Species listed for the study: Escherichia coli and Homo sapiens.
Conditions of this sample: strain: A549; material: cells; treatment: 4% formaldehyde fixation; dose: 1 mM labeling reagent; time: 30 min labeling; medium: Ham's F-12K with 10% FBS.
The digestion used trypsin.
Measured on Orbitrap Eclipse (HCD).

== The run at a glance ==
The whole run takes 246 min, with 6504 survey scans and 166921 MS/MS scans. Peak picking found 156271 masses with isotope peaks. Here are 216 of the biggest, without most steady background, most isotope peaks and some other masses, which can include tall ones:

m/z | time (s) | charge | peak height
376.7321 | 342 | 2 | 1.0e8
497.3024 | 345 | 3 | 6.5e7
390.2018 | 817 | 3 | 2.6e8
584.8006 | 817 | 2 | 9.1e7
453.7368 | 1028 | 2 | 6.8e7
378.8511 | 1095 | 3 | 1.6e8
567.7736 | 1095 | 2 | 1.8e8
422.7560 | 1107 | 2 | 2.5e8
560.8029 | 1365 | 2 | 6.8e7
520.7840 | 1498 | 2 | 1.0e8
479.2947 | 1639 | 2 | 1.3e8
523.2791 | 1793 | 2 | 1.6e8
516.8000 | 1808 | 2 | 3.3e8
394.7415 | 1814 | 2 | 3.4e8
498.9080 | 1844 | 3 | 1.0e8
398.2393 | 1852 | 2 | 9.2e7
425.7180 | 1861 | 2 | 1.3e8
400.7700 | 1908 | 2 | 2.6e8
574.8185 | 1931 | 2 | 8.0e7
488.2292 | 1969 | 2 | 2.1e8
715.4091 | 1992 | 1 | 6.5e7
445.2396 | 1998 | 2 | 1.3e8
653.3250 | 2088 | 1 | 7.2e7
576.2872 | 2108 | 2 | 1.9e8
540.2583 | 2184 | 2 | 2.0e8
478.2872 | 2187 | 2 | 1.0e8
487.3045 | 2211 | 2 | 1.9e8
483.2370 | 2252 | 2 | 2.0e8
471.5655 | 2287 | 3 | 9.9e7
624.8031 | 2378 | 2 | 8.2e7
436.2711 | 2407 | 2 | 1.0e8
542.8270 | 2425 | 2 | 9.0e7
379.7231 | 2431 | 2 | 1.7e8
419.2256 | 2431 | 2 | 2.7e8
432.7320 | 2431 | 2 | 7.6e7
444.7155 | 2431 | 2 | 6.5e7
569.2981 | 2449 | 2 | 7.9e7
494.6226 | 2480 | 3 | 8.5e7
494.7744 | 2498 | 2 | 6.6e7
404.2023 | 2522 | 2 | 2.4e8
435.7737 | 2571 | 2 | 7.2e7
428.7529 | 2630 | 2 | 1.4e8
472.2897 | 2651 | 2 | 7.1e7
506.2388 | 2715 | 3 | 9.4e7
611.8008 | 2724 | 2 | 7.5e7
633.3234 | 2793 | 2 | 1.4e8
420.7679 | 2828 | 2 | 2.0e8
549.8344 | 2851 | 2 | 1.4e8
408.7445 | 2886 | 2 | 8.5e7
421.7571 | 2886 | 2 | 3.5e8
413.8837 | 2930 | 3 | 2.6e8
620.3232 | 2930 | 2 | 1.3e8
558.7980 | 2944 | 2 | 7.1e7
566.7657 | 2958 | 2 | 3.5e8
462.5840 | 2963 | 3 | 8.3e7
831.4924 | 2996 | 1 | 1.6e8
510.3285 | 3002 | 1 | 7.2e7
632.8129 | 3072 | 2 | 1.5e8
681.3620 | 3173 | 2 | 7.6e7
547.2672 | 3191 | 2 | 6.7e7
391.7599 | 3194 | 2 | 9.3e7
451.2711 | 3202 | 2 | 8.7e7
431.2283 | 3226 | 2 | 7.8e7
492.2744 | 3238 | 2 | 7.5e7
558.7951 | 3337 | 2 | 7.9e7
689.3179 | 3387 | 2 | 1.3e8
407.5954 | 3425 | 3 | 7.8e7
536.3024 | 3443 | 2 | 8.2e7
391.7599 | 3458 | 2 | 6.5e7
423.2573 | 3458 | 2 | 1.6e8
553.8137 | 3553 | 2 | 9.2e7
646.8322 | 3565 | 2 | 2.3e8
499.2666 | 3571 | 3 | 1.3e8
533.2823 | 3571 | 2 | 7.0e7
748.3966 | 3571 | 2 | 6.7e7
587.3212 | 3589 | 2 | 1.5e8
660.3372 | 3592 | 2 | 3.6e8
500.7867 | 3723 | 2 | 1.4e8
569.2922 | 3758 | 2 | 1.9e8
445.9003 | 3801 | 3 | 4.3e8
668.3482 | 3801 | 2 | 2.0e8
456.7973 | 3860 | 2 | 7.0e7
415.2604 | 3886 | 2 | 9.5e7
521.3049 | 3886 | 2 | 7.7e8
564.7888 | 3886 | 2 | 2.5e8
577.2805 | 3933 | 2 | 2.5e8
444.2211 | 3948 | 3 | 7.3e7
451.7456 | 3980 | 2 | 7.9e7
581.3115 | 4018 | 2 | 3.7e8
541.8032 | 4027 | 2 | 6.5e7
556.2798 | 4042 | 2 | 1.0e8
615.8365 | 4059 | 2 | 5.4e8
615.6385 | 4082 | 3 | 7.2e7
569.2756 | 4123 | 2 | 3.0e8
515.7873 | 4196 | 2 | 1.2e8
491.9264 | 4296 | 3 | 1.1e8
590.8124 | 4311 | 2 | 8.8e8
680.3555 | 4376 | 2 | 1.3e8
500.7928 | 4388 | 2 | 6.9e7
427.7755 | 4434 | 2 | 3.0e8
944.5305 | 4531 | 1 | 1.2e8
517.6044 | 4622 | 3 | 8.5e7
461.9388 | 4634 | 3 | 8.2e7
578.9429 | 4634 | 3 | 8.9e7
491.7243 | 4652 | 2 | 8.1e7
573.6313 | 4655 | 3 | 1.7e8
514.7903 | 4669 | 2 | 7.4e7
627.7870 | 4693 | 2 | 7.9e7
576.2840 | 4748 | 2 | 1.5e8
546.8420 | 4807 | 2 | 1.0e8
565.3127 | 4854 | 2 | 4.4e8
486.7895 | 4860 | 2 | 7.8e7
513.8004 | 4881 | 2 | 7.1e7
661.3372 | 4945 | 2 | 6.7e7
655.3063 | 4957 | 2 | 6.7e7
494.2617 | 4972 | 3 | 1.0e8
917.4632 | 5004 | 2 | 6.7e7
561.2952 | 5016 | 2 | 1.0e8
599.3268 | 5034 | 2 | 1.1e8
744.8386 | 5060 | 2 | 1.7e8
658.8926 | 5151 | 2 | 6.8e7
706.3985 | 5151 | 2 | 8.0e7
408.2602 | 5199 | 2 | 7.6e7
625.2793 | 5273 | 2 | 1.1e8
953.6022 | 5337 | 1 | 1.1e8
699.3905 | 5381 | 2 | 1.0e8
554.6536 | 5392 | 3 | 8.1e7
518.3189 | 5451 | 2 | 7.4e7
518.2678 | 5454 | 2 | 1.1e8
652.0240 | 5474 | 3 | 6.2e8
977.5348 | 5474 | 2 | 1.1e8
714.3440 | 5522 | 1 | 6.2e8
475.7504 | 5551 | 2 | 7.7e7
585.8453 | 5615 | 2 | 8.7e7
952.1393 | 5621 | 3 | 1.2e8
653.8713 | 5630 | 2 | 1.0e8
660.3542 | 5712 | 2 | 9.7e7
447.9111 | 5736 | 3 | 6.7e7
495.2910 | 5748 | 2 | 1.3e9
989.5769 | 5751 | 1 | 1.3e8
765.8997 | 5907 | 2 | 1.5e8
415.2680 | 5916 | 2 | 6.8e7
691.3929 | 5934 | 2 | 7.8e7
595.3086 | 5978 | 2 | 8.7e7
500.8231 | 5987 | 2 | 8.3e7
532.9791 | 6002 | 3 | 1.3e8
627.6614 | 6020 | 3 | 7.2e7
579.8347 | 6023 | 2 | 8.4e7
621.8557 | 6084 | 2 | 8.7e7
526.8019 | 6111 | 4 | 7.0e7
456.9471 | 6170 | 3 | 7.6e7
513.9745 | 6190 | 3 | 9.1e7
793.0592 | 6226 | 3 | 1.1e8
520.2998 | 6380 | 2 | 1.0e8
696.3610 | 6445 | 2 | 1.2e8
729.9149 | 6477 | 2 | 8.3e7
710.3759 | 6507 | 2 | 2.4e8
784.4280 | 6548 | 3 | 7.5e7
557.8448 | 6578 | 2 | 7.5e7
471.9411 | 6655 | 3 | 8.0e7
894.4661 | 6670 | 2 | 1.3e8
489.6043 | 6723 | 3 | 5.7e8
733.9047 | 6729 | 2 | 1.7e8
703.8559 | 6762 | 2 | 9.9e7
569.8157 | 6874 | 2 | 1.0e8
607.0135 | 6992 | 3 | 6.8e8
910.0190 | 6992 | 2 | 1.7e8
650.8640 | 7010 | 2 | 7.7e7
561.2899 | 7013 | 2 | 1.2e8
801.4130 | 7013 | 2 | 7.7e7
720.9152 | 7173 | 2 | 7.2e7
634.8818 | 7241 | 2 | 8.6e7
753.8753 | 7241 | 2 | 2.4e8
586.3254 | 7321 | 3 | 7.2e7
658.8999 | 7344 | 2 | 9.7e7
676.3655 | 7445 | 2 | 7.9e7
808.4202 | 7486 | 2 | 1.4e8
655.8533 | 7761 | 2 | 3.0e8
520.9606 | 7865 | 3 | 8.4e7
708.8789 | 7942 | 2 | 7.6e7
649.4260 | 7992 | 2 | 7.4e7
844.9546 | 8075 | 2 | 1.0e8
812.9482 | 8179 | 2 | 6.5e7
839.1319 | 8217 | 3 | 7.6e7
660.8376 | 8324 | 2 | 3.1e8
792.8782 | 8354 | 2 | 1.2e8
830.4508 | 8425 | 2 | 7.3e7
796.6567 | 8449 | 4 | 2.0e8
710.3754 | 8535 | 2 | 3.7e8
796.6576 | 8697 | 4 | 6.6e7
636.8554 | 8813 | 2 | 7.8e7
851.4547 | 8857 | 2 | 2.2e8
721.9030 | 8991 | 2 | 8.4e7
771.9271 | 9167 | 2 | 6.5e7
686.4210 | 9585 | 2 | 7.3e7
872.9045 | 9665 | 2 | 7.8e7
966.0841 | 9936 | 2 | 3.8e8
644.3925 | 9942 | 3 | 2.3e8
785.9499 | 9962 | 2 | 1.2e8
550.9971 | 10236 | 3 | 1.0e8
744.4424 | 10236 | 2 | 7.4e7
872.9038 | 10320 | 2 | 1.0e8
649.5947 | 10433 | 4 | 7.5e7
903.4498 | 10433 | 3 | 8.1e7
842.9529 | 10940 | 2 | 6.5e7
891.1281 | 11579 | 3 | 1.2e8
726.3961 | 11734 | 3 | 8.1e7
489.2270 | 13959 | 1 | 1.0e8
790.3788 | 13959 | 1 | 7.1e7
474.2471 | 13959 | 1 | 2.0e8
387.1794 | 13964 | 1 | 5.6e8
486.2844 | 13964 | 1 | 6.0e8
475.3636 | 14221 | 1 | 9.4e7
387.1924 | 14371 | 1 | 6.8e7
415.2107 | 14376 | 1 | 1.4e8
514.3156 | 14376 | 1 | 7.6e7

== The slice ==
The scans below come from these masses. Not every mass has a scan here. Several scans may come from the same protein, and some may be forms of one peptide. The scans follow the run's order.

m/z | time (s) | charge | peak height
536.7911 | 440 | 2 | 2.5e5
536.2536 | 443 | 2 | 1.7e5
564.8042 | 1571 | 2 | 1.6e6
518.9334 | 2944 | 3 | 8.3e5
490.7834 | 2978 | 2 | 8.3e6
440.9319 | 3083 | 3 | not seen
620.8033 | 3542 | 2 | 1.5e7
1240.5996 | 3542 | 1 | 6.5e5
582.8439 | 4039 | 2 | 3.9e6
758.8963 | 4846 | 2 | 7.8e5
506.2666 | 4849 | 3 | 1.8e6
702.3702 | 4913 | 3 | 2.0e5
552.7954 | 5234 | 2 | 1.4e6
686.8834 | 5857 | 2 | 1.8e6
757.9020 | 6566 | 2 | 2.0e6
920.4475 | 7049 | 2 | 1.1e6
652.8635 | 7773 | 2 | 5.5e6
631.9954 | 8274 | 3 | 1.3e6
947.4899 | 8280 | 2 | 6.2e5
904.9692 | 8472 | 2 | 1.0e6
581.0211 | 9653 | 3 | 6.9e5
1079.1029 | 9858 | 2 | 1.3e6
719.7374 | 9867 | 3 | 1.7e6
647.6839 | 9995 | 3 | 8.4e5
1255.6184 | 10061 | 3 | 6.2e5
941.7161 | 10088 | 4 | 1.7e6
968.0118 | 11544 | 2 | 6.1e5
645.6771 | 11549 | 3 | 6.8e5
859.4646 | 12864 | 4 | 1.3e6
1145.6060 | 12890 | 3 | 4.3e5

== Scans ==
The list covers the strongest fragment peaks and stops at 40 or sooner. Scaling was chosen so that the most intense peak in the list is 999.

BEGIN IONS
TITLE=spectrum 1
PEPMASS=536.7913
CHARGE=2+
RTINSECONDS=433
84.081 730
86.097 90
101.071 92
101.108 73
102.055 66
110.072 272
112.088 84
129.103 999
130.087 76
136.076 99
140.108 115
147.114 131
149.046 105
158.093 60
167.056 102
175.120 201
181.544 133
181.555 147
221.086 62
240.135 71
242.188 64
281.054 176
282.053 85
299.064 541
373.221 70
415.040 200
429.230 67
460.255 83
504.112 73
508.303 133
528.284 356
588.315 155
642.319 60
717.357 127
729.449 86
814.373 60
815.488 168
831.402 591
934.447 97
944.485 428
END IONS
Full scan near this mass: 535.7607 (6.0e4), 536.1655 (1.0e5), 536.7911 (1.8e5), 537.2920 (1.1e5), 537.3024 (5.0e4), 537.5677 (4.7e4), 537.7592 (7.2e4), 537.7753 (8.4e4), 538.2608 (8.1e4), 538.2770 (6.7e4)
Plausible peptides:
1) KLNEQSPTR (firm)
Source protein: Vesicle-trafficking protein SEC22b (SEC22B, O75396)
Annotated peaks: imm K-17 at 84.081, imm L/I at 86.097, imm Q at 101.071, a1 at 101.108, imm E at 102.055, imm R-17 at 112.088, y1-17 at 158.093, y1 at 175.120, b2 at 242.188, y3 at 373.221, y4 at 460.255, precursor-17^2+ at 528.284, y5 at 588.315, y6 at 717.357, y7-17 at 814.373, y7 at 831.402, y8 at 944.485

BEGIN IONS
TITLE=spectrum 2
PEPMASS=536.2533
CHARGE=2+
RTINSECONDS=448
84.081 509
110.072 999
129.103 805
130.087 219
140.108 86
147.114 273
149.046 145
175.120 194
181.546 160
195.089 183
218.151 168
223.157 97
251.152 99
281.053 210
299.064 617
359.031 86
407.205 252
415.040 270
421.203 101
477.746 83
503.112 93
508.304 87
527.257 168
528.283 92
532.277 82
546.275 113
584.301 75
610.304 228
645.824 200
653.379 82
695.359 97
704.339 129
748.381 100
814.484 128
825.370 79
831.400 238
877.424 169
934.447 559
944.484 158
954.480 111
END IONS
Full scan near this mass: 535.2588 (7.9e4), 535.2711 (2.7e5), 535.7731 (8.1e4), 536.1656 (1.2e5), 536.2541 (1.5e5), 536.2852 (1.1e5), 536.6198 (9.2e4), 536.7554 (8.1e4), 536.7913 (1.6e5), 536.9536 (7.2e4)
Plausible peptides:
1) HGEC[+57.0215]AQTIR (firm)
Source protein: Phospholipase A-2-activating protein (PLAA, Q9Y263)
Annotated peaks: imm H at 110.072, y1 at 175.120, b2 at 195.089, precursor-18^2+ at 527.257, y6 at 748.381, y7 at 877.424, y8 at 934.447

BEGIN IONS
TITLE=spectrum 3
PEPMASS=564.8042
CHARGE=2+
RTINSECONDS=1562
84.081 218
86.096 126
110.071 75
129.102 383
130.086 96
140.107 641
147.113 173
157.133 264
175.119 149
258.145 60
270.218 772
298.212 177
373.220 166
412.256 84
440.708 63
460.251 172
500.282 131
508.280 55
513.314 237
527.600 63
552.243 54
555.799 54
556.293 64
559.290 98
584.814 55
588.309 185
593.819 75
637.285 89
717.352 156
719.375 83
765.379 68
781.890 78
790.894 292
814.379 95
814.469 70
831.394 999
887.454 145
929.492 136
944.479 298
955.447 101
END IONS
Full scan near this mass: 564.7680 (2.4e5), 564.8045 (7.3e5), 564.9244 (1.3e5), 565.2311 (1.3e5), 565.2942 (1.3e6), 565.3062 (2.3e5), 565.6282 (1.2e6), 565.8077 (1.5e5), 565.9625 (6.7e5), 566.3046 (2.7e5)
Against scan 1, the neutral mass is about 56.03 Da heavier. The peaks in common include that scan's y1, y3, y4, y5, y6, y7 and y8. Shifted by that mass: scan 1's b2 to 298.212.
Plausible peptides:
1) K[+56.0262]LNEQSPTR (good)
Source protein: Vesicle-trafficking protein SEC22b (SEC22B, O75396)
Annotated peaks: imm L/I at 86.096, a1 at 157.133, y1 at 175.119, a2 at 270.218, b2 at 298.212, y3 at 373.220, b3 at 412.256, y4 at 460.251, precursor-18^2+ at 555.799, precursor-17^2+ at 556.293, y5 at 588.309, y6 at 717.352, y7 at 831.394, y8 at 944.479

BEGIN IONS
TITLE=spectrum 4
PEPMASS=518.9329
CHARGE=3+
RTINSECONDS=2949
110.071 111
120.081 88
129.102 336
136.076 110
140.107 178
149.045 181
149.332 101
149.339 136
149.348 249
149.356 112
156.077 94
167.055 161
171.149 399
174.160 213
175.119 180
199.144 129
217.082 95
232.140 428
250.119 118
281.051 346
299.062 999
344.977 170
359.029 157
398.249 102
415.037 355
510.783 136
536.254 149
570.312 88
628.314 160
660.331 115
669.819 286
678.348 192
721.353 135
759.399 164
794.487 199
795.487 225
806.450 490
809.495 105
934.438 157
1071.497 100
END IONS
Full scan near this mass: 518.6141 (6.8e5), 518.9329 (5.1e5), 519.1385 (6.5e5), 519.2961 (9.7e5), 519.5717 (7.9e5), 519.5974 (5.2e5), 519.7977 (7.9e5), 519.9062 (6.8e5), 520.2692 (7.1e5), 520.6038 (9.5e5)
Plausible peptides:
1) IWK[+56.0262]HGEC[+57.0215]AQTIR (tentative)
Source protein: Phospholipase A-2-activating protein (PLAA, Q9Y263), if the peptide is right
Annotated peaks: imm H at 110.071, y1 at 175.119, y9^2+ at 536.254, y10^2+ at 628.314, y11^2+ at 721.353, y8 at 934.438, y9 at 1071.497

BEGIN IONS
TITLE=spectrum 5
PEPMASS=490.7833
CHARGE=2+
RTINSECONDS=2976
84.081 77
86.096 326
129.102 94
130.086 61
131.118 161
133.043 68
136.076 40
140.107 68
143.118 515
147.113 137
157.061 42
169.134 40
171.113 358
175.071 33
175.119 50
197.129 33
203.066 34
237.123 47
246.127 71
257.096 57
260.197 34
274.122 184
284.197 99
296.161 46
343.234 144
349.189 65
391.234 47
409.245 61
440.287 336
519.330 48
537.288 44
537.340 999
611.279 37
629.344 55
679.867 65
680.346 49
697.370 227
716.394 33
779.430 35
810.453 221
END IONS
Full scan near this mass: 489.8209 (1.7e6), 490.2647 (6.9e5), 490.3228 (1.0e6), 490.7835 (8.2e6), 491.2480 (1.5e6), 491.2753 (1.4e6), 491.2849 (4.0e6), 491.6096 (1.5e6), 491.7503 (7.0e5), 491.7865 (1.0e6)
Plausible peptides:
1) AVLC[+57.0215]PPPVK (firm)
Source protein: Ras-related C3 botulinum toxin substrate 1 (RAC1, P63000) (or a close relative)
Annotated peaks: imm K-17 at 84.081, imm L/I at 86.096, y1-18 at 129.102, y1-17 at 130.086, imm C(cam) at 133.043, a2 at 143.118, y1 at 147.113, PV-28 internal at 169.134, b2 at 171.113, PV internal at 197.129, LC[+57.0215]-28 internal at 246.127, LC[+57.0215] internal at 274.122, b3 at 284.197, y3 at 343.234, y6^2+ at 349.189, PPPV internal at 391.234, y4 at 440.287, y5 at 537.340, y6-17 at 680.346, y6 at 697.370, y7 at 810.453

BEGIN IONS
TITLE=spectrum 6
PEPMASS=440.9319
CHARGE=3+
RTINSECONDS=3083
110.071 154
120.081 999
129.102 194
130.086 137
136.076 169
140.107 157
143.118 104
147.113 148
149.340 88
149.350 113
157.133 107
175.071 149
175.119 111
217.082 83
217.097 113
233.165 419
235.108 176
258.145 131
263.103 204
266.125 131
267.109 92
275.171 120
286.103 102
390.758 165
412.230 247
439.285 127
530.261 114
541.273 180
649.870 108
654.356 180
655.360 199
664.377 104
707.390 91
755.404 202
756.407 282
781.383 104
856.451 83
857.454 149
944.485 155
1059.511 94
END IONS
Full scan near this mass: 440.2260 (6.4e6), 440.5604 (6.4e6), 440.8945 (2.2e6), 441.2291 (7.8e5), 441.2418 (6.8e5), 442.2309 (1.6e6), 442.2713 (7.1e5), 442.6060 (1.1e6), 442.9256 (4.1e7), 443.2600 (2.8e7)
Plausible peptides:
1) AVLC[+57.0215]PPPVK[+56.0262]KR (speculative)
2) AVLC[+57.0215]PPPVKK[+56.0262]R (speculative)
Source protein: Ras-related C3 botulinum toxin substrate 1 (RAC1, P63000), if the peptide is right
Annotated peaks, taking the likeliest candidate: a2 at 143.118, y1 at 175.119, y6^2+ at 390.758, y7^2+ at 439.285, b5 at 541.273

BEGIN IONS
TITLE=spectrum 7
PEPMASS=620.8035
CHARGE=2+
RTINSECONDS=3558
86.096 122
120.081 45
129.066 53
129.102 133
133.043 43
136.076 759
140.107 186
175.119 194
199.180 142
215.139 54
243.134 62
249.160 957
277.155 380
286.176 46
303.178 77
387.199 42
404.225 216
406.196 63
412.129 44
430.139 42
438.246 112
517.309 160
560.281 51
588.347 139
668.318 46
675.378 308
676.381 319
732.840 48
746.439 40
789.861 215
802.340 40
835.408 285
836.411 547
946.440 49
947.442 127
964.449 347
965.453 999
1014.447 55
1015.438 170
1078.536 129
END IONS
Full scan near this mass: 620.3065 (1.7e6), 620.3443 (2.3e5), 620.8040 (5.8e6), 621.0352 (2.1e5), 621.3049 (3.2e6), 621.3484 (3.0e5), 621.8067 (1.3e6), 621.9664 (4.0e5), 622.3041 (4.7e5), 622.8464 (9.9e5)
Plausible peptides:
1) YLEC[+57.0215]SALTQR (firm)
Source protein: Ras-related C3 botulinum toxin substrate 1 (RAC1, P63000) (or a close relative)
Annotated peaks: imm L/I at 86.096, imm C(cam) at 133.043, imm Y at 136.076, y1 at 175.119, LT internal at 215.139, LE internal at 243.134, a2 at 249.160, b2 at 277.155, ALT internal at 286.176, y2 at 303.178, y3-17 at 387.199, y3 at 404.225, b3 at 406.196, y4 at 517.309, y5 at 588.347, y6 at 675.378, y7 at 835.408, y8-18 at 946.440, y8 at 964.449

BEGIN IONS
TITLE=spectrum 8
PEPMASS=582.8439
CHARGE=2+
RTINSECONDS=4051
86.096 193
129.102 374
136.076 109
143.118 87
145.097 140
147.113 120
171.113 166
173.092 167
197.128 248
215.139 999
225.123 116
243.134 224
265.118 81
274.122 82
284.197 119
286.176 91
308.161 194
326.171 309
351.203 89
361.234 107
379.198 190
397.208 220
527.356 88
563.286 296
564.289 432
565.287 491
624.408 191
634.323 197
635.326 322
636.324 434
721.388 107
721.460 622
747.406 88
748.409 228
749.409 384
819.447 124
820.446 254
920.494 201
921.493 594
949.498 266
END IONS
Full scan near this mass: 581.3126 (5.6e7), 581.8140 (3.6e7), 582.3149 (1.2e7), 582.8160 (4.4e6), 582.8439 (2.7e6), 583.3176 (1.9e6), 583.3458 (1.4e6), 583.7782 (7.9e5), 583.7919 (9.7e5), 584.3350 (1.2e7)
Compared with scan 5, the neutral mass is about 184.12 Da heavier. Recurring here: scan 5's b2, b3 and y1. Moved by the same mass: that scan's y3 to 527.356 (y4 here), y4 to 624.408 (y5 here), y5 to 721.460 (y6 here).
Plausible peptides:
1) AVLC[+57.0215]PPPVK[+56.0262]K (good)
Source protein: Ras-related C3 botulinum toxin substrate 1 (RAC1, P63000) (or a close relative)
Annotated peaks: imm L/I at 86.096, y1-18 at 129.102, a2 at 143.118, y1 at 147.113, b2 at 171.113, b3 at 284.197, y6^2+ at 361.234, y4 at 527.356, y5 at 624.408, y6 at 721.460

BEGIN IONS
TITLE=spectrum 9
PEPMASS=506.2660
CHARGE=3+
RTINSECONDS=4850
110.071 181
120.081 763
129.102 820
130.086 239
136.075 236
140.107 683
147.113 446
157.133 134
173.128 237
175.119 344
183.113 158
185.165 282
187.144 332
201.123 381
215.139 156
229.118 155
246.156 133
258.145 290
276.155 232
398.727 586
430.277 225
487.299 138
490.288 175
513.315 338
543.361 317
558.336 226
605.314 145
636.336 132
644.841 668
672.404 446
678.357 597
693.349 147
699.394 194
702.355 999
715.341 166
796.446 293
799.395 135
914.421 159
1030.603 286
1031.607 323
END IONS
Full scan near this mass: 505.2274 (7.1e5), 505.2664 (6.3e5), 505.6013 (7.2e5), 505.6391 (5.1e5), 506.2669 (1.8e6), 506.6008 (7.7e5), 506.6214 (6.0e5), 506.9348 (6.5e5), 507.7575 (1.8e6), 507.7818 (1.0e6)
Plausible peptides:
1) LDLRDDK[+56.0262]DTIEK (good)
Source protein: Ras-related C3 botulinum toxin substrate 1 (RAC1, P63000) (or a close relative)
Annotated peaks: y1-18 at 129.102, y1-17 at 130.086, y1 at 147.113, a2 at 201.123, b2 at 229.118, y2-18 at 258.145, y2 at 276.155, y4 at 490.288, y5 at 605.314, y10^2+ at 644.841, y11-18^2+ at 693.349, y11^2+ at 702.355

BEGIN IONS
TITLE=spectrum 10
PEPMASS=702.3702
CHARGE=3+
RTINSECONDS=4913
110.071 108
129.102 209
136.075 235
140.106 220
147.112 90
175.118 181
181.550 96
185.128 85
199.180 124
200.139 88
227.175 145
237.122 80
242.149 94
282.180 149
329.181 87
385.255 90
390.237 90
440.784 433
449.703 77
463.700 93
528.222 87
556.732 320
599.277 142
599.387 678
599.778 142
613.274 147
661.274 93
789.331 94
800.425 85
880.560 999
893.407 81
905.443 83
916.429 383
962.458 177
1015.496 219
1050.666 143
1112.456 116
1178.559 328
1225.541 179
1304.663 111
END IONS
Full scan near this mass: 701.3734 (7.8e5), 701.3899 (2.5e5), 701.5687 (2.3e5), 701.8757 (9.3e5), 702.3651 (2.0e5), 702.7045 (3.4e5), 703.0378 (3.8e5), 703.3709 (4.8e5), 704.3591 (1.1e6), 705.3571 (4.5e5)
Plausible peptides:
1) YTC[+57.0215]HVQHEGLPK[+56.0262]PLTLR (good)
Source protein: HLA class I histocompatibility antigen, A alpha chain (HLA-A, P04439) (or a close relative)
Annotated peaks: imm H at 110.071, imm Y at 136.075, y1 at 175.118, a2 at 237.122, PK[+56.0262] internal at 282.180, y7^2+ at 440.784, b7^2+ at 463.700, b8^2+ at 528.222, b9^2+ at 556.732, y5 at 599.387, b10^2+ at 613.274, b5 at 661.274, b6 at 789.331, y7 at 880.560, y9 at 1050.666, b9 at 1112.456, b10 at 1225.541

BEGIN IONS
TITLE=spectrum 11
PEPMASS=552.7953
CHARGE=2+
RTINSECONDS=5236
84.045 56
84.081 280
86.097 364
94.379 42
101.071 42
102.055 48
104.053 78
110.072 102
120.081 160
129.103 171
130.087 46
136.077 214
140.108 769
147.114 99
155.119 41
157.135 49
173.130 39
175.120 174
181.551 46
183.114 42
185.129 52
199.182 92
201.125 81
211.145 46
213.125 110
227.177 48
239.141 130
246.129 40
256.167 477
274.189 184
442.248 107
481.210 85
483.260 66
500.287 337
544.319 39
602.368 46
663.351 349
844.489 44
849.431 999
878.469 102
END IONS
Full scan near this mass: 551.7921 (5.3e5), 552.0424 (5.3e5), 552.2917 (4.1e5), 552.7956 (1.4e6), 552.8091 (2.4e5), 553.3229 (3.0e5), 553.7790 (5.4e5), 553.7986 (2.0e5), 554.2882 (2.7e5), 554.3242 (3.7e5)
Plausible peptides:
1) AK[+56.0262]WYPEVR (good)
Source protein: Ras-related C3 botulinum toxin substrate 1 (RAC1, P63000) (or a close relative)
Annotated peaks: imm E-18 at 84.045, imm E at 102.055, imm Y at 136.077, y1 at 175.120, b2-17 at 239.141, b2 at 256.167, y2 at 274.189, b3 at 442.248, y4-17 at 483.260, y4 at 500.287, y5 at 663.351, y6 at 849.431

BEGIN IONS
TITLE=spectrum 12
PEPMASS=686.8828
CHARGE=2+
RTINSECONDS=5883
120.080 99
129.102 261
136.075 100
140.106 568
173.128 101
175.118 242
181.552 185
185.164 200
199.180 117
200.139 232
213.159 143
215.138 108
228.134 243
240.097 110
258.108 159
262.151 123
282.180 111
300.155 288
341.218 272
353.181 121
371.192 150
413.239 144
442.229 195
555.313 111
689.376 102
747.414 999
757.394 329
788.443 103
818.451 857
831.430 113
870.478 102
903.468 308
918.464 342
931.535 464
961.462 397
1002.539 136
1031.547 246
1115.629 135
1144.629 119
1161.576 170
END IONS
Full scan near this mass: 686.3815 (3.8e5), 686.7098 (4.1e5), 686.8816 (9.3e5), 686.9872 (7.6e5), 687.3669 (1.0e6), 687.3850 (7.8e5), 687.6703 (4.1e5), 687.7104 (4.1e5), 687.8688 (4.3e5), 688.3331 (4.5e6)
Plausible peptides:
1) AADK[+56.0262]LAPAQYIR (tentative)
Source protein: SNW domain-containing protein 1 (SNW1, Q13573), if the peptide is right
Annotated peaks: imm Y at 136.075, y1 at 175.118, b3-18 at 240.097, b3 at 258.108, LAP internal at 282.180, ADK[+56.0262] internal at 371.192, DK[+56.0262]L internal at 413.239, b4 at 442.229, b5 at 555.313, y6 at 747.414, y7 at 818.451, y8 at 931.535

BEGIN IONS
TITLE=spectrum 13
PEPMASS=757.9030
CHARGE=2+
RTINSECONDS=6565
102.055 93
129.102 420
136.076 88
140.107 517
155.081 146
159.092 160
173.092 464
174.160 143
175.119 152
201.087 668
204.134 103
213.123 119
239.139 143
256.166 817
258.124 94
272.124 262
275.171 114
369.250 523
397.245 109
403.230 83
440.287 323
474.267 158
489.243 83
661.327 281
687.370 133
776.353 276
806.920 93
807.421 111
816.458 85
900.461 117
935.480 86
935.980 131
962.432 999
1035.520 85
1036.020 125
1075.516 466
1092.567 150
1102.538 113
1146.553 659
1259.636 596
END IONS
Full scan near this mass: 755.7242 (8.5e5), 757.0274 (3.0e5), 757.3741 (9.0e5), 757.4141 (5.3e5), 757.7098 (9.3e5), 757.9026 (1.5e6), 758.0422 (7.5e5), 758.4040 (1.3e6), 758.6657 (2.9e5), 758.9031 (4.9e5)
Plausible peptides:
1) AK[+56.0262]LAIWDTAGQER (good)
Source protein: Ras-related protein Rab-18 (RAB18, Q9NP72)
Annotated peaks: imm E at 102.055, TA-18 internal at 155.081, imm W at 159.092, TA internal at 173.092, y1 at 175.119, b2-17 at 239.139, b2 at 256.166, b3 at 369.250, b4 at 440.287, y4 at 489.243, y6 at 661.327, y7 at 776.353, y8 at 962.432, y9 at 1075.516, y10 at 1146.553, y11 at 1259.636

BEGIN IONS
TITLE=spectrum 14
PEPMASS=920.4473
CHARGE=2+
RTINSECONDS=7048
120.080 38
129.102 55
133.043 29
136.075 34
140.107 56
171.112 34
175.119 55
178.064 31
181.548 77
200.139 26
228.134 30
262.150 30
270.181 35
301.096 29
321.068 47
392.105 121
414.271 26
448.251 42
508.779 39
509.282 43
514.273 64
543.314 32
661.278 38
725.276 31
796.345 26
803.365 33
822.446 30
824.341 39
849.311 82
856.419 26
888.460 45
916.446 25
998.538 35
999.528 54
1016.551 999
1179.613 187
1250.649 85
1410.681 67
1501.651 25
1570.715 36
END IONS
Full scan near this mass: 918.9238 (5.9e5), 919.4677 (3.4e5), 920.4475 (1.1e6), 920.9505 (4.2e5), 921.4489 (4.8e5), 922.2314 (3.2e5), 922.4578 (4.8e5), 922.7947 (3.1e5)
Plausible peptides:
1) GLVC[+57.0215]C[+57.0215]AYPPGAFVSVSR (firm)
Source protein: Phospholipase A-2-activating protein (PLAA, Q9Y263)
Annotated peaks: imm F at 120.080, imm C(cam) at 133.043, imm Y at 136.075, b2 at 171.112, y1 at 175.119, y2 at 262.150, b3 at 270.181, C[+57.0215]C[+57.0215] internal at 321.068, C[+57.0215]C[+57.0215]A internal at 392.105, y4 at 448.251, y10^2+ at 508.779, y10^2+ M+1 at 509.282, b6 at 661.278, a7 at 796.345, y8 at 822.446, b7 at 824.341, y10-18 at 998.538, y10-17 at 999.528, y10 at 1016.551, y11 at 1179.613, y12 at 1250.649, y13 at 1410.681, y14 at 1570.715

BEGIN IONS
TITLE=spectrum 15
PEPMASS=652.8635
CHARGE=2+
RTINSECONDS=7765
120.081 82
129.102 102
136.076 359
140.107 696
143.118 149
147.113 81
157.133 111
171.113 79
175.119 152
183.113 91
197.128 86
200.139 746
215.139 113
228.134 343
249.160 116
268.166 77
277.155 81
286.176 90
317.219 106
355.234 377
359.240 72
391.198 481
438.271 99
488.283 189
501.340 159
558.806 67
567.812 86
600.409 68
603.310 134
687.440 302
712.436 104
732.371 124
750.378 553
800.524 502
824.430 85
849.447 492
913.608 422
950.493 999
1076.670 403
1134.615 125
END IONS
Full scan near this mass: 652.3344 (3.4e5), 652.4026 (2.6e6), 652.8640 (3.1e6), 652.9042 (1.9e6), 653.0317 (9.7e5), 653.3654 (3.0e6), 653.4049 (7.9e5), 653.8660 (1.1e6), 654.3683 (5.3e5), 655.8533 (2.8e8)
Plausible peptides:
1) GLK[+56.0262]TVFDEAIR (good)
Source protein: Ras-related C3 botulinum toxin substrate 1 (RAC1, P63000) (or a close relative)
Annotated peaks: imm F at 120.081, a2 at 143.118, b2 at 171.113, y1 at 175.119, b3 at 355.234, y3 at 359.240, b4-18 at 438.271, y4 at 488.283, y9-18^2+ at 558.806, y9^2+ at 567.812, y5 at 603.310, y6-18 at 732.371, y6 at 750.378, y7 at 849.447, y8 at 950.493, y9 at 1134.615

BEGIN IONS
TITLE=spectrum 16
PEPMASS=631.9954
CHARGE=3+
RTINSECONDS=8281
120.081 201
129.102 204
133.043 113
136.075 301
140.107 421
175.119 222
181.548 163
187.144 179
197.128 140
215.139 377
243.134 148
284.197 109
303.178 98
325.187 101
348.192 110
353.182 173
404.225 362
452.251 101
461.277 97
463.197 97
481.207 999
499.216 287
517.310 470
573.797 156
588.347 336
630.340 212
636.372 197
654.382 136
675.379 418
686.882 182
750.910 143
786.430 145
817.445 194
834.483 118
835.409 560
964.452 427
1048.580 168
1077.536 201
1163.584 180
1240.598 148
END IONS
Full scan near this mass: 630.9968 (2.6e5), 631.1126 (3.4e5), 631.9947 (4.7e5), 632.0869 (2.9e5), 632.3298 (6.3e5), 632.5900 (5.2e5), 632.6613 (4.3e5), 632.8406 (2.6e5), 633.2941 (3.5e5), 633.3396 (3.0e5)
Compared with scan 7, this peptide measures about 653.37 Da heavier. Shared peaks include that scan's y1, y2, y3, y4, y5, y6, y7 and y8.
Plausible peptides:
1) EIGAVK[+56.0262]YLEC[+57.0215]SALTQR (good)
Source protein: Ras-related C3 botulinum toxin substrate 1 (RAC1, P63000)
Annotated peaks: imm C(cam) at 133.043, imm Y at 136.075, y1 at 175.119, a2 at 215.139, b2 at 243.134, VK[+56.0262] internal at 284.197, y2 at 303.178, K[+56.0262]Y internal at 348.192, b4-18 at 353.182, y3 at 404.225, b5-18 at 452.251, K[+56.0262]YL internal at 461.277, y4 at 517.310, y5 at 588.347, b6-18 at 636.372, b6 at 654.382, y6 at 675.379, b7 at 817.445, y7 at 835.409, y8 at 964.452, y9 at 1077.536, y10 at 1240.598

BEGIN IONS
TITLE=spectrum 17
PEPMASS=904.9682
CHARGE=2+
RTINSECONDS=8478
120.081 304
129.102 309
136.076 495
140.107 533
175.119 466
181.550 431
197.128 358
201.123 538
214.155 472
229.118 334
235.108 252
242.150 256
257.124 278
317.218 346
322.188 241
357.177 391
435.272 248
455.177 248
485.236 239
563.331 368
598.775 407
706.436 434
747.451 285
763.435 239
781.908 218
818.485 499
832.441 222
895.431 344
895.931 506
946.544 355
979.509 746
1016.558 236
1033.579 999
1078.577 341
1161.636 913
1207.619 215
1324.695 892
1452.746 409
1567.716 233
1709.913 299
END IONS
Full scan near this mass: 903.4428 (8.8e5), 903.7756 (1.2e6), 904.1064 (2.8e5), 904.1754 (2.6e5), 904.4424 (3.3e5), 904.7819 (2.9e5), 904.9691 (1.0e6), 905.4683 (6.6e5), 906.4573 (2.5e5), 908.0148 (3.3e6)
Plausible peptides:
1) DLQQYQSQAK[+56.0262]QLFR (good)
Source protein: Vesicle-trafficking protein SEC22b (SEC22B, O75396)
Annotated peaks: imm F at 120.081, imm Y at 136.076, y1 at 175.119, a2 at 201.123, LQ-28 internal at 214.155, b2 at 229.118, LQ internal at 242.150, QQ internal at 257.124, y2 at 322.188, b3 at 357.177, y3 at 435.272, b4 at 485.236, y4 at 563.331, y5 at 747.451, y12-18^2+ at 781.908, y6 at 818.485, y7 at 946.544, y8-17 at 1016.558, y8 at 1033.579, y9 at 1161.636, y10 at 1324.695, y11 at 1452.746

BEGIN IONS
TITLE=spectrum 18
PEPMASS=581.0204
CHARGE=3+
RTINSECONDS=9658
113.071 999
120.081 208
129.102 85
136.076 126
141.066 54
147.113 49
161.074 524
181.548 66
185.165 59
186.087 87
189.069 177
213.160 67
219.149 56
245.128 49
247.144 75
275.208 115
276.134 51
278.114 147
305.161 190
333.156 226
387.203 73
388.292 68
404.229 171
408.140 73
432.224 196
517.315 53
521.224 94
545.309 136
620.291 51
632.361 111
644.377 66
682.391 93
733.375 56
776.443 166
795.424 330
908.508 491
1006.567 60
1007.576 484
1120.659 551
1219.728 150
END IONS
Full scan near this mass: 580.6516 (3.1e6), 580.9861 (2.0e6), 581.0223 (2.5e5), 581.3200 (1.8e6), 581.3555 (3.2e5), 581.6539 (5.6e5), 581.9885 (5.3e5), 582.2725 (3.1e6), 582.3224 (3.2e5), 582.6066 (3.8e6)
Plausible peptides:
1) VADLVHILTHLQLLR (tentative)
Source protein: Interleukin-1 receptor-associated kinase 1 (IRAK1, P51617), if the peptide is right
Annotated peaks: no assignments
Looks chimeric with: GMGGAFVLVLYDEIKK/3 at m/z 580.65, with y1 at 147.113, b2 at 189.069, y2 at 275.208, y3 at 388.292, y5 at 632.361, b8 at 733.375, y6 at 795.424, y7 at 908.508, y8 at 1007.576, y9 at 1120.659, y10 at 1219.728

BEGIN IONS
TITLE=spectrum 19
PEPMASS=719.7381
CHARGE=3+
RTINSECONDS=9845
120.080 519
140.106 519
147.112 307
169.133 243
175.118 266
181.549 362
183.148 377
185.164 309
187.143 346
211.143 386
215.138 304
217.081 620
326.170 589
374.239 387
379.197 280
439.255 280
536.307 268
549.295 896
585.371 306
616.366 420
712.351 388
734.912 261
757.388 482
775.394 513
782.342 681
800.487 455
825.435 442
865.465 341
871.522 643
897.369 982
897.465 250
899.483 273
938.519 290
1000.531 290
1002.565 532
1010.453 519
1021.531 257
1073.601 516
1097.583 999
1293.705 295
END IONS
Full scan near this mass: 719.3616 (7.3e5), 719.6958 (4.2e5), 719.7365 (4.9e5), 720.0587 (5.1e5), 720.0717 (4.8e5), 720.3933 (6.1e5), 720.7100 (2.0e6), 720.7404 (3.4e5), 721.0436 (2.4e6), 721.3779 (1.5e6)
Plausible peptides:
1) LTPITYPQGLAMAK[+56.0262]EIGAVK (tentative)
Source protein: Ras-related C3 botulinum toxin substrate 1 (RAC1, P63000), if the peptide is right
Annotated peaks: y1 at 147.112, a2 at 187.143, b2 at 215.138, y4 at 374.239, y6 at 616.366, y14^2+ at 734.912, y7 at 800.487, y8 at 871.522, b8-17 at 897.465, y9 at 1002.565, y10 at 1073.601

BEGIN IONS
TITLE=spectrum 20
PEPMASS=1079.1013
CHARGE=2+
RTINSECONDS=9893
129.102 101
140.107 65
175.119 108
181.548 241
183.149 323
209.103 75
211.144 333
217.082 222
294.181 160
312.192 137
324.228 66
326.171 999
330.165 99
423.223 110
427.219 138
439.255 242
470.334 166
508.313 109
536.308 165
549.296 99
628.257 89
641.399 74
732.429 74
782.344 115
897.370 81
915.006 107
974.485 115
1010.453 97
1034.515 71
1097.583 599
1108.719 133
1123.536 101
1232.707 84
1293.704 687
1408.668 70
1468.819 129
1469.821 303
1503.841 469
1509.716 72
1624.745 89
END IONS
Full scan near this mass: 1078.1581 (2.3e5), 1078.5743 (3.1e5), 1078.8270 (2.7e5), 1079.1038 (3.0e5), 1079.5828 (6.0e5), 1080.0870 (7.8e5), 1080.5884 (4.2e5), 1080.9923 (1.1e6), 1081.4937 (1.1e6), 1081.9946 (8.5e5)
Plausible peptides:
1) LTPITYPQGLAMAKEIGAVK[+56.0262] (speculative)
Source protein: Ras-related C3 botulinum toxin substrate 1 (RAC1, P63000), if the peptide is right
Annotated peaks: b3-18 at 294.181, b3 at 312.192, b5-18 at 508.313, y17-17^2+ at 915.006, y14 at 1468.819

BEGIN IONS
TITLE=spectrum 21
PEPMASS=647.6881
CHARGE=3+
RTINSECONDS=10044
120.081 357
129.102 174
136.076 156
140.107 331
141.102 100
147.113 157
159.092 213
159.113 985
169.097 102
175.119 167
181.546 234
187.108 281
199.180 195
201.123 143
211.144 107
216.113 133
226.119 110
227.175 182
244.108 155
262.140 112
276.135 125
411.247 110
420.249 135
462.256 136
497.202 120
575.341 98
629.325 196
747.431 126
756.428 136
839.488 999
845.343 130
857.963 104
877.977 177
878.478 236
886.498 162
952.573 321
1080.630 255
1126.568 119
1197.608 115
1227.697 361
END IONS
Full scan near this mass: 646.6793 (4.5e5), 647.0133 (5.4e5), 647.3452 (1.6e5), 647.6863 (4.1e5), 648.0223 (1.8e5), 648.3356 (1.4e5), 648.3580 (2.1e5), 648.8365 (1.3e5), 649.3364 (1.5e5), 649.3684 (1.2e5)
Plausible peptides:
1) SVGWGNIFQLPFK[+56.0262]HVR (good)
Source protein: Protein unc-93 homolog B1 (UNC93B1, Q9H1C4)
Annotated peaks: imm F at 120.081, imm W at 159.092, a2 at 159.113, b2-18 at 169.097, y1 at 175.119, b2 at 187.108, LP internal at 211.144, GW-28 internal at 216.113, b3-18 at 226.119, GW internal at 244.108, FQ internal at 276.135, y3 at 411.247, y6^2+ at 420.249, y12^2+ at 756.428, y6 at 839.488, y14^2+ at 877.977, y14^2+ M+1 at 878.478, y7 at 952.573, y8 at 1080.630, y9 at 1227.697

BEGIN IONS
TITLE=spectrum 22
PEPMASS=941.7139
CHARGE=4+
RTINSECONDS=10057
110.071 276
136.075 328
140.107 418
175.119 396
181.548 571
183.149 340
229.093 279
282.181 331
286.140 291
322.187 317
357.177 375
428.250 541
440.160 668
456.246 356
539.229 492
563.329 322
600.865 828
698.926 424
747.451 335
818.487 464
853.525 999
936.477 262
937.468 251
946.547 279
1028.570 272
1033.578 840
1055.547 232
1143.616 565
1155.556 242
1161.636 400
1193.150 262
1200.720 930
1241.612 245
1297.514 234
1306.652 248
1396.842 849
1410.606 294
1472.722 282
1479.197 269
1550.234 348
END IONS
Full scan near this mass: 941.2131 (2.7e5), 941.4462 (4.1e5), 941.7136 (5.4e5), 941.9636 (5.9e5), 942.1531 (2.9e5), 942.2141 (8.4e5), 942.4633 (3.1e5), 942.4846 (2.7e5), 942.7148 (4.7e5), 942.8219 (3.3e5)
Plausible peptides:
1) VADGLPLAASMQEDEQSGRDLQQYQSQAK[+56.0262]QLFR (tentative)
Source protein: Vesicle-trafficking protein SEC22b (SEC22B, O75396), if the peptide is right
Annotated peaks: imm Y at 136.075, y1 at 175.119, PLA internal at 282.181, b3 at 286.140, y2 at 322.187, DLQ internal at 357.177, a5 at 428.250, b5 at 456.246, y4 at 563.329, y5 at 747.451, y6 at 818.487, y7 at 946.547, y8 at 1033.578, y9-18 at 1143.616, y9 at 1161.636

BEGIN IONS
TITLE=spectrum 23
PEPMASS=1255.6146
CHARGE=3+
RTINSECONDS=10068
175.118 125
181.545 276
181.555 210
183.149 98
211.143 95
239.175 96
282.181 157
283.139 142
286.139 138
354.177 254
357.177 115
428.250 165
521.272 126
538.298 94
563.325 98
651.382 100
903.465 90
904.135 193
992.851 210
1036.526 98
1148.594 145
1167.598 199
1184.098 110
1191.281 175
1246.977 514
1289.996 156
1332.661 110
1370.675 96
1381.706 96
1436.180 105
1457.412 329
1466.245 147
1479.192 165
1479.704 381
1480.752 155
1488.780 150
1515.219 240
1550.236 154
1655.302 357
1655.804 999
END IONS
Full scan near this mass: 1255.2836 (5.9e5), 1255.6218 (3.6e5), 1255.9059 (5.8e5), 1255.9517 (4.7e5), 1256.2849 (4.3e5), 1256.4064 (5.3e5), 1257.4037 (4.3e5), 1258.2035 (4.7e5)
Plausible peptides:
1) VADGLPLAASMQEDEQSGRDLQQYQSQAK[+57.0215]QLFR (speculative)
Source protein: Vesicle-trafficking protein SEC22b (SEC22B, O75396), if the peptide is right
Annotated peaks: y1 at 175.118, b3 at 286.139, y4 at 563.325, y19^2+ at 1184.098, y24^2+ at 1479.192, y24^2+ M+1 at 1479.704, y26^2+ at 1550.236, y28^2+ at 1655.302, y28^2+ M+1 at 1655.804

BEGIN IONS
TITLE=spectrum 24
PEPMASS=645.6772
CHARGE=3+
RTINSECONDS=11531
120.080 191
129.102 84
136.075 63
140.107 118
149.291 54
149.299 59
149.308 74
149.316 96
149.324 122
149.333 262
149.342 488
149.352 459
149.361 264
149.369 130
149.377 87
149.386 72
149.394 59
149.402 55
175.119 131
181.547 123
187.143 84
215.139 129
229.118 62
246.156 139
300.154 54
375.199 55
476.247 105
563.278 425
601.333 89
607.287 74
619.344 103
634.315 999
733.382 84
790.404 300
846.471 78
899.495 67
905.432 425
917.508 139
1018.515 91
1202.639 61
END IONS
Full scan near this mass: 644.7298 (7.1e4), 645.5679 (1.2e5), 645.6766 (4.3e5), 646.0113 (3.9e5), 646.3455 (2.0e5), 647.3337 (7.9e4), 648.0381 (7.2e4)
Plausible peptides:
1) LTFSGLLNALDGVASTEAR (firm)
Source protein: Mitochondrial chaperone BCS1 (BCS1L, Q9Y276)
Annotated peaks: imm F at 120.080, y1 at 175.119, a2 at 187.143, b2 at 215.139, LD internal at 229.118, y2 at 246.156, ALD internal at 300.154, y3 at 375.199, y4 at 476.247, y5 at 563.278, b6-18 at 601.333, b6 at 619.344, y6 at 634.315, y7 at 733.382, y8 at 790.404, b8 at 846.471, b9-18 at 899.495, y9 at 905.432, b9 at 917.508, y10 at 1018.515, b12 at 1202.639

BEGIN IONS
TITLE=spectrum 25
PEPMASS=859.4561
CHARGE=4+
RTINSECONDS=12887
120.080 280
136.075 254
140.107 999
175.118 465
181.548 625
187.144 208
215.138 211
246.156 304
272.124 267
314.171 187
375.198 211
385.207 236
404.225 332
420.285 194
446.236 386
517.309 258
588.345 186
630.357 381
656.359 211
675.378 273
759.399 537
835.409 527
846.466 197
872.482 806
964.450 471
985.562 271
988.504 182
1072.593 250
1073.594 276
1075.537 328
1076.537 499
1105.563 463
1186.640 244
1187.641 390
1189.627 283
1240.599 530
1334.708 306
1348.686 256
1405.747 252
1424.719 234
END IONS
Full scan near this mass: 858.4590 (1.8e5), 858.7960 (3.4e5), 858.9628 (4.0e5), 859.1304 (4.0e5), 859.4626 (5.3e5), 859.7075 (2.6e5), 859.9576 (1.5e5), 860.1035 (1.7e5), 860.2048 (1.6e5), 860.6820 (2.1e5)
Plausible peptides:
1) LTPITYPQGLAMAK[+56.0262]EIGAVK[+56.0262]YLEC[+57.0215]SALTQR (speculative)
Source protein: Ras-related C3 botulinum toxin substrate 1 (RAC1, P63000), if the peptide is right
Annotated peaks: imm Y at 136.075, y1 at 175.118, a2 at 187.144, b2 at 215.138, AK[+56.0262]E internal at 385.207, y3 at 404.225, y4 at 517.309, y5 at 588.345, y6 at 675.378, y7 at 835.409, y8 at 964.450, y10 at 1240.599, y11 at 1424.719

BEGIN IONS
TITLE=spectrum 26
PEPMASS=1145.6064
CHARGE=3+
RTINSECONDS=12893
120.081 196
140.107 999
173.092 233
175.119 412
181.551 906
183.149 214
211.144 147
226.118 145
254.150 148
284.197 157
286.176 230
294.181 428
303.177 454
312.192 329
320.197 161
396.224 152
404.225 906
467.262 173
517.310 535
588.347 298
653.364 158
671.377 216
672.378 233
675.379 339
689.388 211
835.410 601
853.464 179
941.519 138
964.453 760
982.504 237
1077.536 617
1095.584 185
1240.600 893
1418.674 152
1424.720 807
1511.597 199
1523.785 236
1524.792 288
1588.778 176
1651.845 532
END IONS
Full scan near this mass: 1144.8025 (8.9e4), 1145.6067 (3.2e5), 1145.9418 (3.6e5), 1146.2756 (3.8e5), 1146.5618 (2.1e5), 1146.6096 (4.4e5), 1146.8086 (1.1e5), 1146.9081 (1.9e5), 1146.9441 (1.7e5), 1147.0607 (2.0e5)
Compared with scan 16, the neutral mass is about 1540.83 Da heavier. The peaks in common include scan 16's y3, y4, y5, y6, y7, y8, y9 and y10.
Plausible peptides:
1) LTPITYPQGLAMAK[+56.0262]EIGAVK[+56.0262]YLEC[+57.0215]SALTQR (good)
Source protein: Ras-related C3 botulinum toxin substrate 1 (RAC1, P63000)
Annotated peaks: y1 at 175.119, PI-28 internal at 183.149, PI internal at 211.144, PQ internal at 226.118, a3 at 284.197, ALT internal at 286.176, b3-18 at 294.181, y2 at 303.177, b3 at 312.192, PQGL internal at 396.224, y3 at 404.225, PQGLA internal at 467.262, y4 at 517.310, y5 at 588.347, b6-18 at 671.377, y6 at 675.379, b6 at 689.388, y7 at 835.410, y8 at 964.453, y9 at 1077.536, y10 at 1240.600, y11 at 1424.720, y12 at 1523.785, y12 M+1 at 1524.792, y14 at 1651.845

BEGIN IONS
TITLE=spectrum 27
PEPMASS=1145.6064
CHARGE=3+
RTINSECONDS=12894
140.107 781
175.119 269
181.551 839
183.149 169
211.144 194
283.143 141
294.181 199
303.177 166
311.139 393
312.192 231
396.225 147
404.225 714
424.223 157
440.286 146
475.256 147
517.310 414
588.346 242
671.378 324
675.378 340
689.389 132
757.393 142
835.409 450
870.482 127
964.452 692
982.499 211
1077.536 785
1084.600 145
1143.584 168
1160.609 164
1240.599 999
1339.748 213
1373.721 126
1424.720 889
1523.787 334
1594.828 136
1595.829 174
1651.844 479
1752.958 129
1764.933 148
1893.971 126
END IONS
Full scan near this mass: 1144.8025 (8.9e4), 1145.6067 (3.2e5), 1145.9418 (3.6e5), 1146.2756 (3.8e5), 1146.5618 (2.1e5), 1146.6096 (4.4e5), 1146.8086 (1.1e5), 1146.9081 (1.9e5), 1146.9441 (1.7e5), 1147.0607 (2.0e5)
The same precursor as scan 26 and at about the same time. Recurring here: scan 26's y6, y7, y8, y9, y10, y11, y12 and y14.
Plausible peptides:
1) LTPITYPQGLAMAK[+56.0262]EIGAVK[+56.0262]YLEC[+57.0215]SALTQR (good)
Source protein: Ras-related C3 botulinum toxin substrate 1 (RAC1, P63000)
Annotated peaks: y1 at 175.119, PI-28 internal at 183.149, PI internal at 211.144, PQG internal at 283.143, b3-18 at 294.181, y2 at 303.177, b3 at 312.192, PQGL internal at 396.225, y3 at 404.225, PITY internal at 475.256, y4 at 517.310, y5 at 588.346, b6-18 at 671.378, y6 at 675.378, b6 at 689.389, y7 at 835.409, y8 at 964.452, y9 at 1077.536, b10 at 1084.600, y10 at 1240.599, y24^2+ at 1373.721, y11 at 1424.720, y12 at 1523.787, y13 at 1594.828, y13 M+1 at 1595.829, y14 at 1651.844, y15 at 1764.933, y16 at 1893.971

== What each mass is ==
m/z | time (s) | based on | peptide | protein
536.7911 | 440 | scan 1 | KLNEQSPTR | SEC22B
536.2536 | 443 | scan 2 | HGEC[+57.0215]AQTIR | PLAA
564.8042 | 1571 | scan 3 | K[+56.0262]LNEQSPTR | SEC22B
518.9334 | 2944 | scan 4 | IWK[+56.0262]HGEC[+57.0215]AQTIR (only a guess) | PLAA, if the peptide is right
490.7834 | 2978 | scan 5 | AVLC[+57.0215]PPPVK | RAC1 (or a close relative)
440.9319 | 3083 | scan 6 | AVLC[+57.0215]PPPVK[+56.0262]KR (only a guess) | RAC1, if the peptide is right
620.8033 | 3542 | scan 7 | YLEC[+57.0215]SALTQR | RAC1 (or a close relative)
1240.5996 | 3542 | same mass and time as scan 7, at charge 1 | YLEC[+57.0215]SALTQR | RAC1 (or a close relative)
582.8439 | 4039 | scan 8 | AVLC[+57.0215]PPPVK[+56.0262]K | RAC1 (or a close relative)
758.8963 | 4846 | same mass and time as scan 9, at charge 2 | LDLRDDK[+56.0262]DTIEK | RAC1 (or a close relative)
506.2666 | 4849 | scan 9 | LDLRDDK[+56.0262]DTIEK | RAC1 (or a close relative)
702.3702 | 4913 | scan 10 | YTC[+57.0215]HVQHEGLPK[+56.0262]PLTLR | HLA-A (or a close relative)
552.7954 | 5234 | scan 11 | AK[+56.0262]WYPEVR | RAC1 (or a close relative)
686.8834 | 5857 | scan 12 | AADK[+56.0262]LAPAQYIR (only a guess) | SNW1, if the peptide is right
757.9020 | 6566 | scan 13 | AK[+56.0262]LAIWDTAGQER | RAB18
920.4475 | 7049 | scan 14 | GLVC[+57.0215]C[+57.0215]AYPPGAFVSVSR | PLAA
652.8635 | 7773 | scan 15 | GLK[+56.0262]TVFDEAIR | RAC1 (or a close relative)
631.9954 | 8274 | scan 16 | EIGAVK[+56.0262]YLEC[+57.0215]SALTQR | RAC1
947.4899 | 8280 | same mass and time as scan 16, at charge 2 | EIGAVK[+56.0262]YLEC[+57.0215]SALTQR | RAC1
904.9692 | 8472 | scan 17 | DLQQYQSQAK[+56.0262]QLFR | SEC22B
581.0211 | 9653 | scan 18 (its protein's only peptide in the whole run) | VADLVHILTHLQLLR (uncertain) | IRAK1, if the peptide is right (rests on one peptide)
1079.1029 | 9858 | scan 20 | LTPITYPQGLAMAKEIGAVK[+56.0262] (only a guess) | RAC1, if the peptide is right
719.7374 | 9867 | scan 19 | LTPITYPQGLAMAK[+56.0262]EIGAVK (only a guess) | RAC1, if the peptide is right
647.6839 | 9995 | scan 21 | SVGWGNIFQLPFK[+56.0262]HVR | UNC93B1
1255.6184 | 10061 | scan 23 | VADGLPLAASMQEDEQSGRDLQQYQSQAK[+57.0215]QLFR (only a guess) | SEC22B, if the peptide is right
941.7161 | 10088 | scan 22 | VADGLPLAASMQEDEQSGRDLQQYQSQAK[+56.0262]QLFR (only a guess) | SEC22B, if the peptide is right
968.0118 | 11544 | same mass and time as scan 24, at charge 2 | LTFSGLLNALDGVASTEAR | BCS1L
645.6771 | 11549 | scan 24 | LTFSGLLNALDGVASTEAR | BCS1L
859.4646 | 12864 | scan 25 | LTPITYPQGLAMAK[+56.0262]EIGAVK[+56.0262]YLEC[+57.0215]SALTQR (only a guess) | RAC1, if the peptide is right
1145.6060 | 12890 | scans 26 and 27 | LTPITYPQGLAMAK[+56.0262]EIGAVK[+56.0262]YLEC[+57.0215]SALTQR | RAC1

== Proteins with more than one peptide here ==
- Scans 1, 3 and 17: 2 peptides of Vesicle-trafficking protein SEC22b (SEC22B, O75396). These scans cover residues 29-51 of its 215 residues. Scans 22 and 23 may belong here too.
- Scans 2 and 14: 2 peptides of Phospholipase A-2-activating protein (PLAA, Q9Y263). These scans cover residues 23-39 and 260-268 of its 795 residues. Scan 4 may belong here too.
- Scans 5, 7, 8, 9, 11, 15, 16, 26 and 27: 8 peptides of Ras-related C3 botulinum toxin substrate 1 (RAC1, P63000). These scans cover residues 95-102, 117-128 and 134-184 of its 192 residues. 6 of the peptides could also come from a close relative. Scans 6, 19, 20 and 25 may belong here too.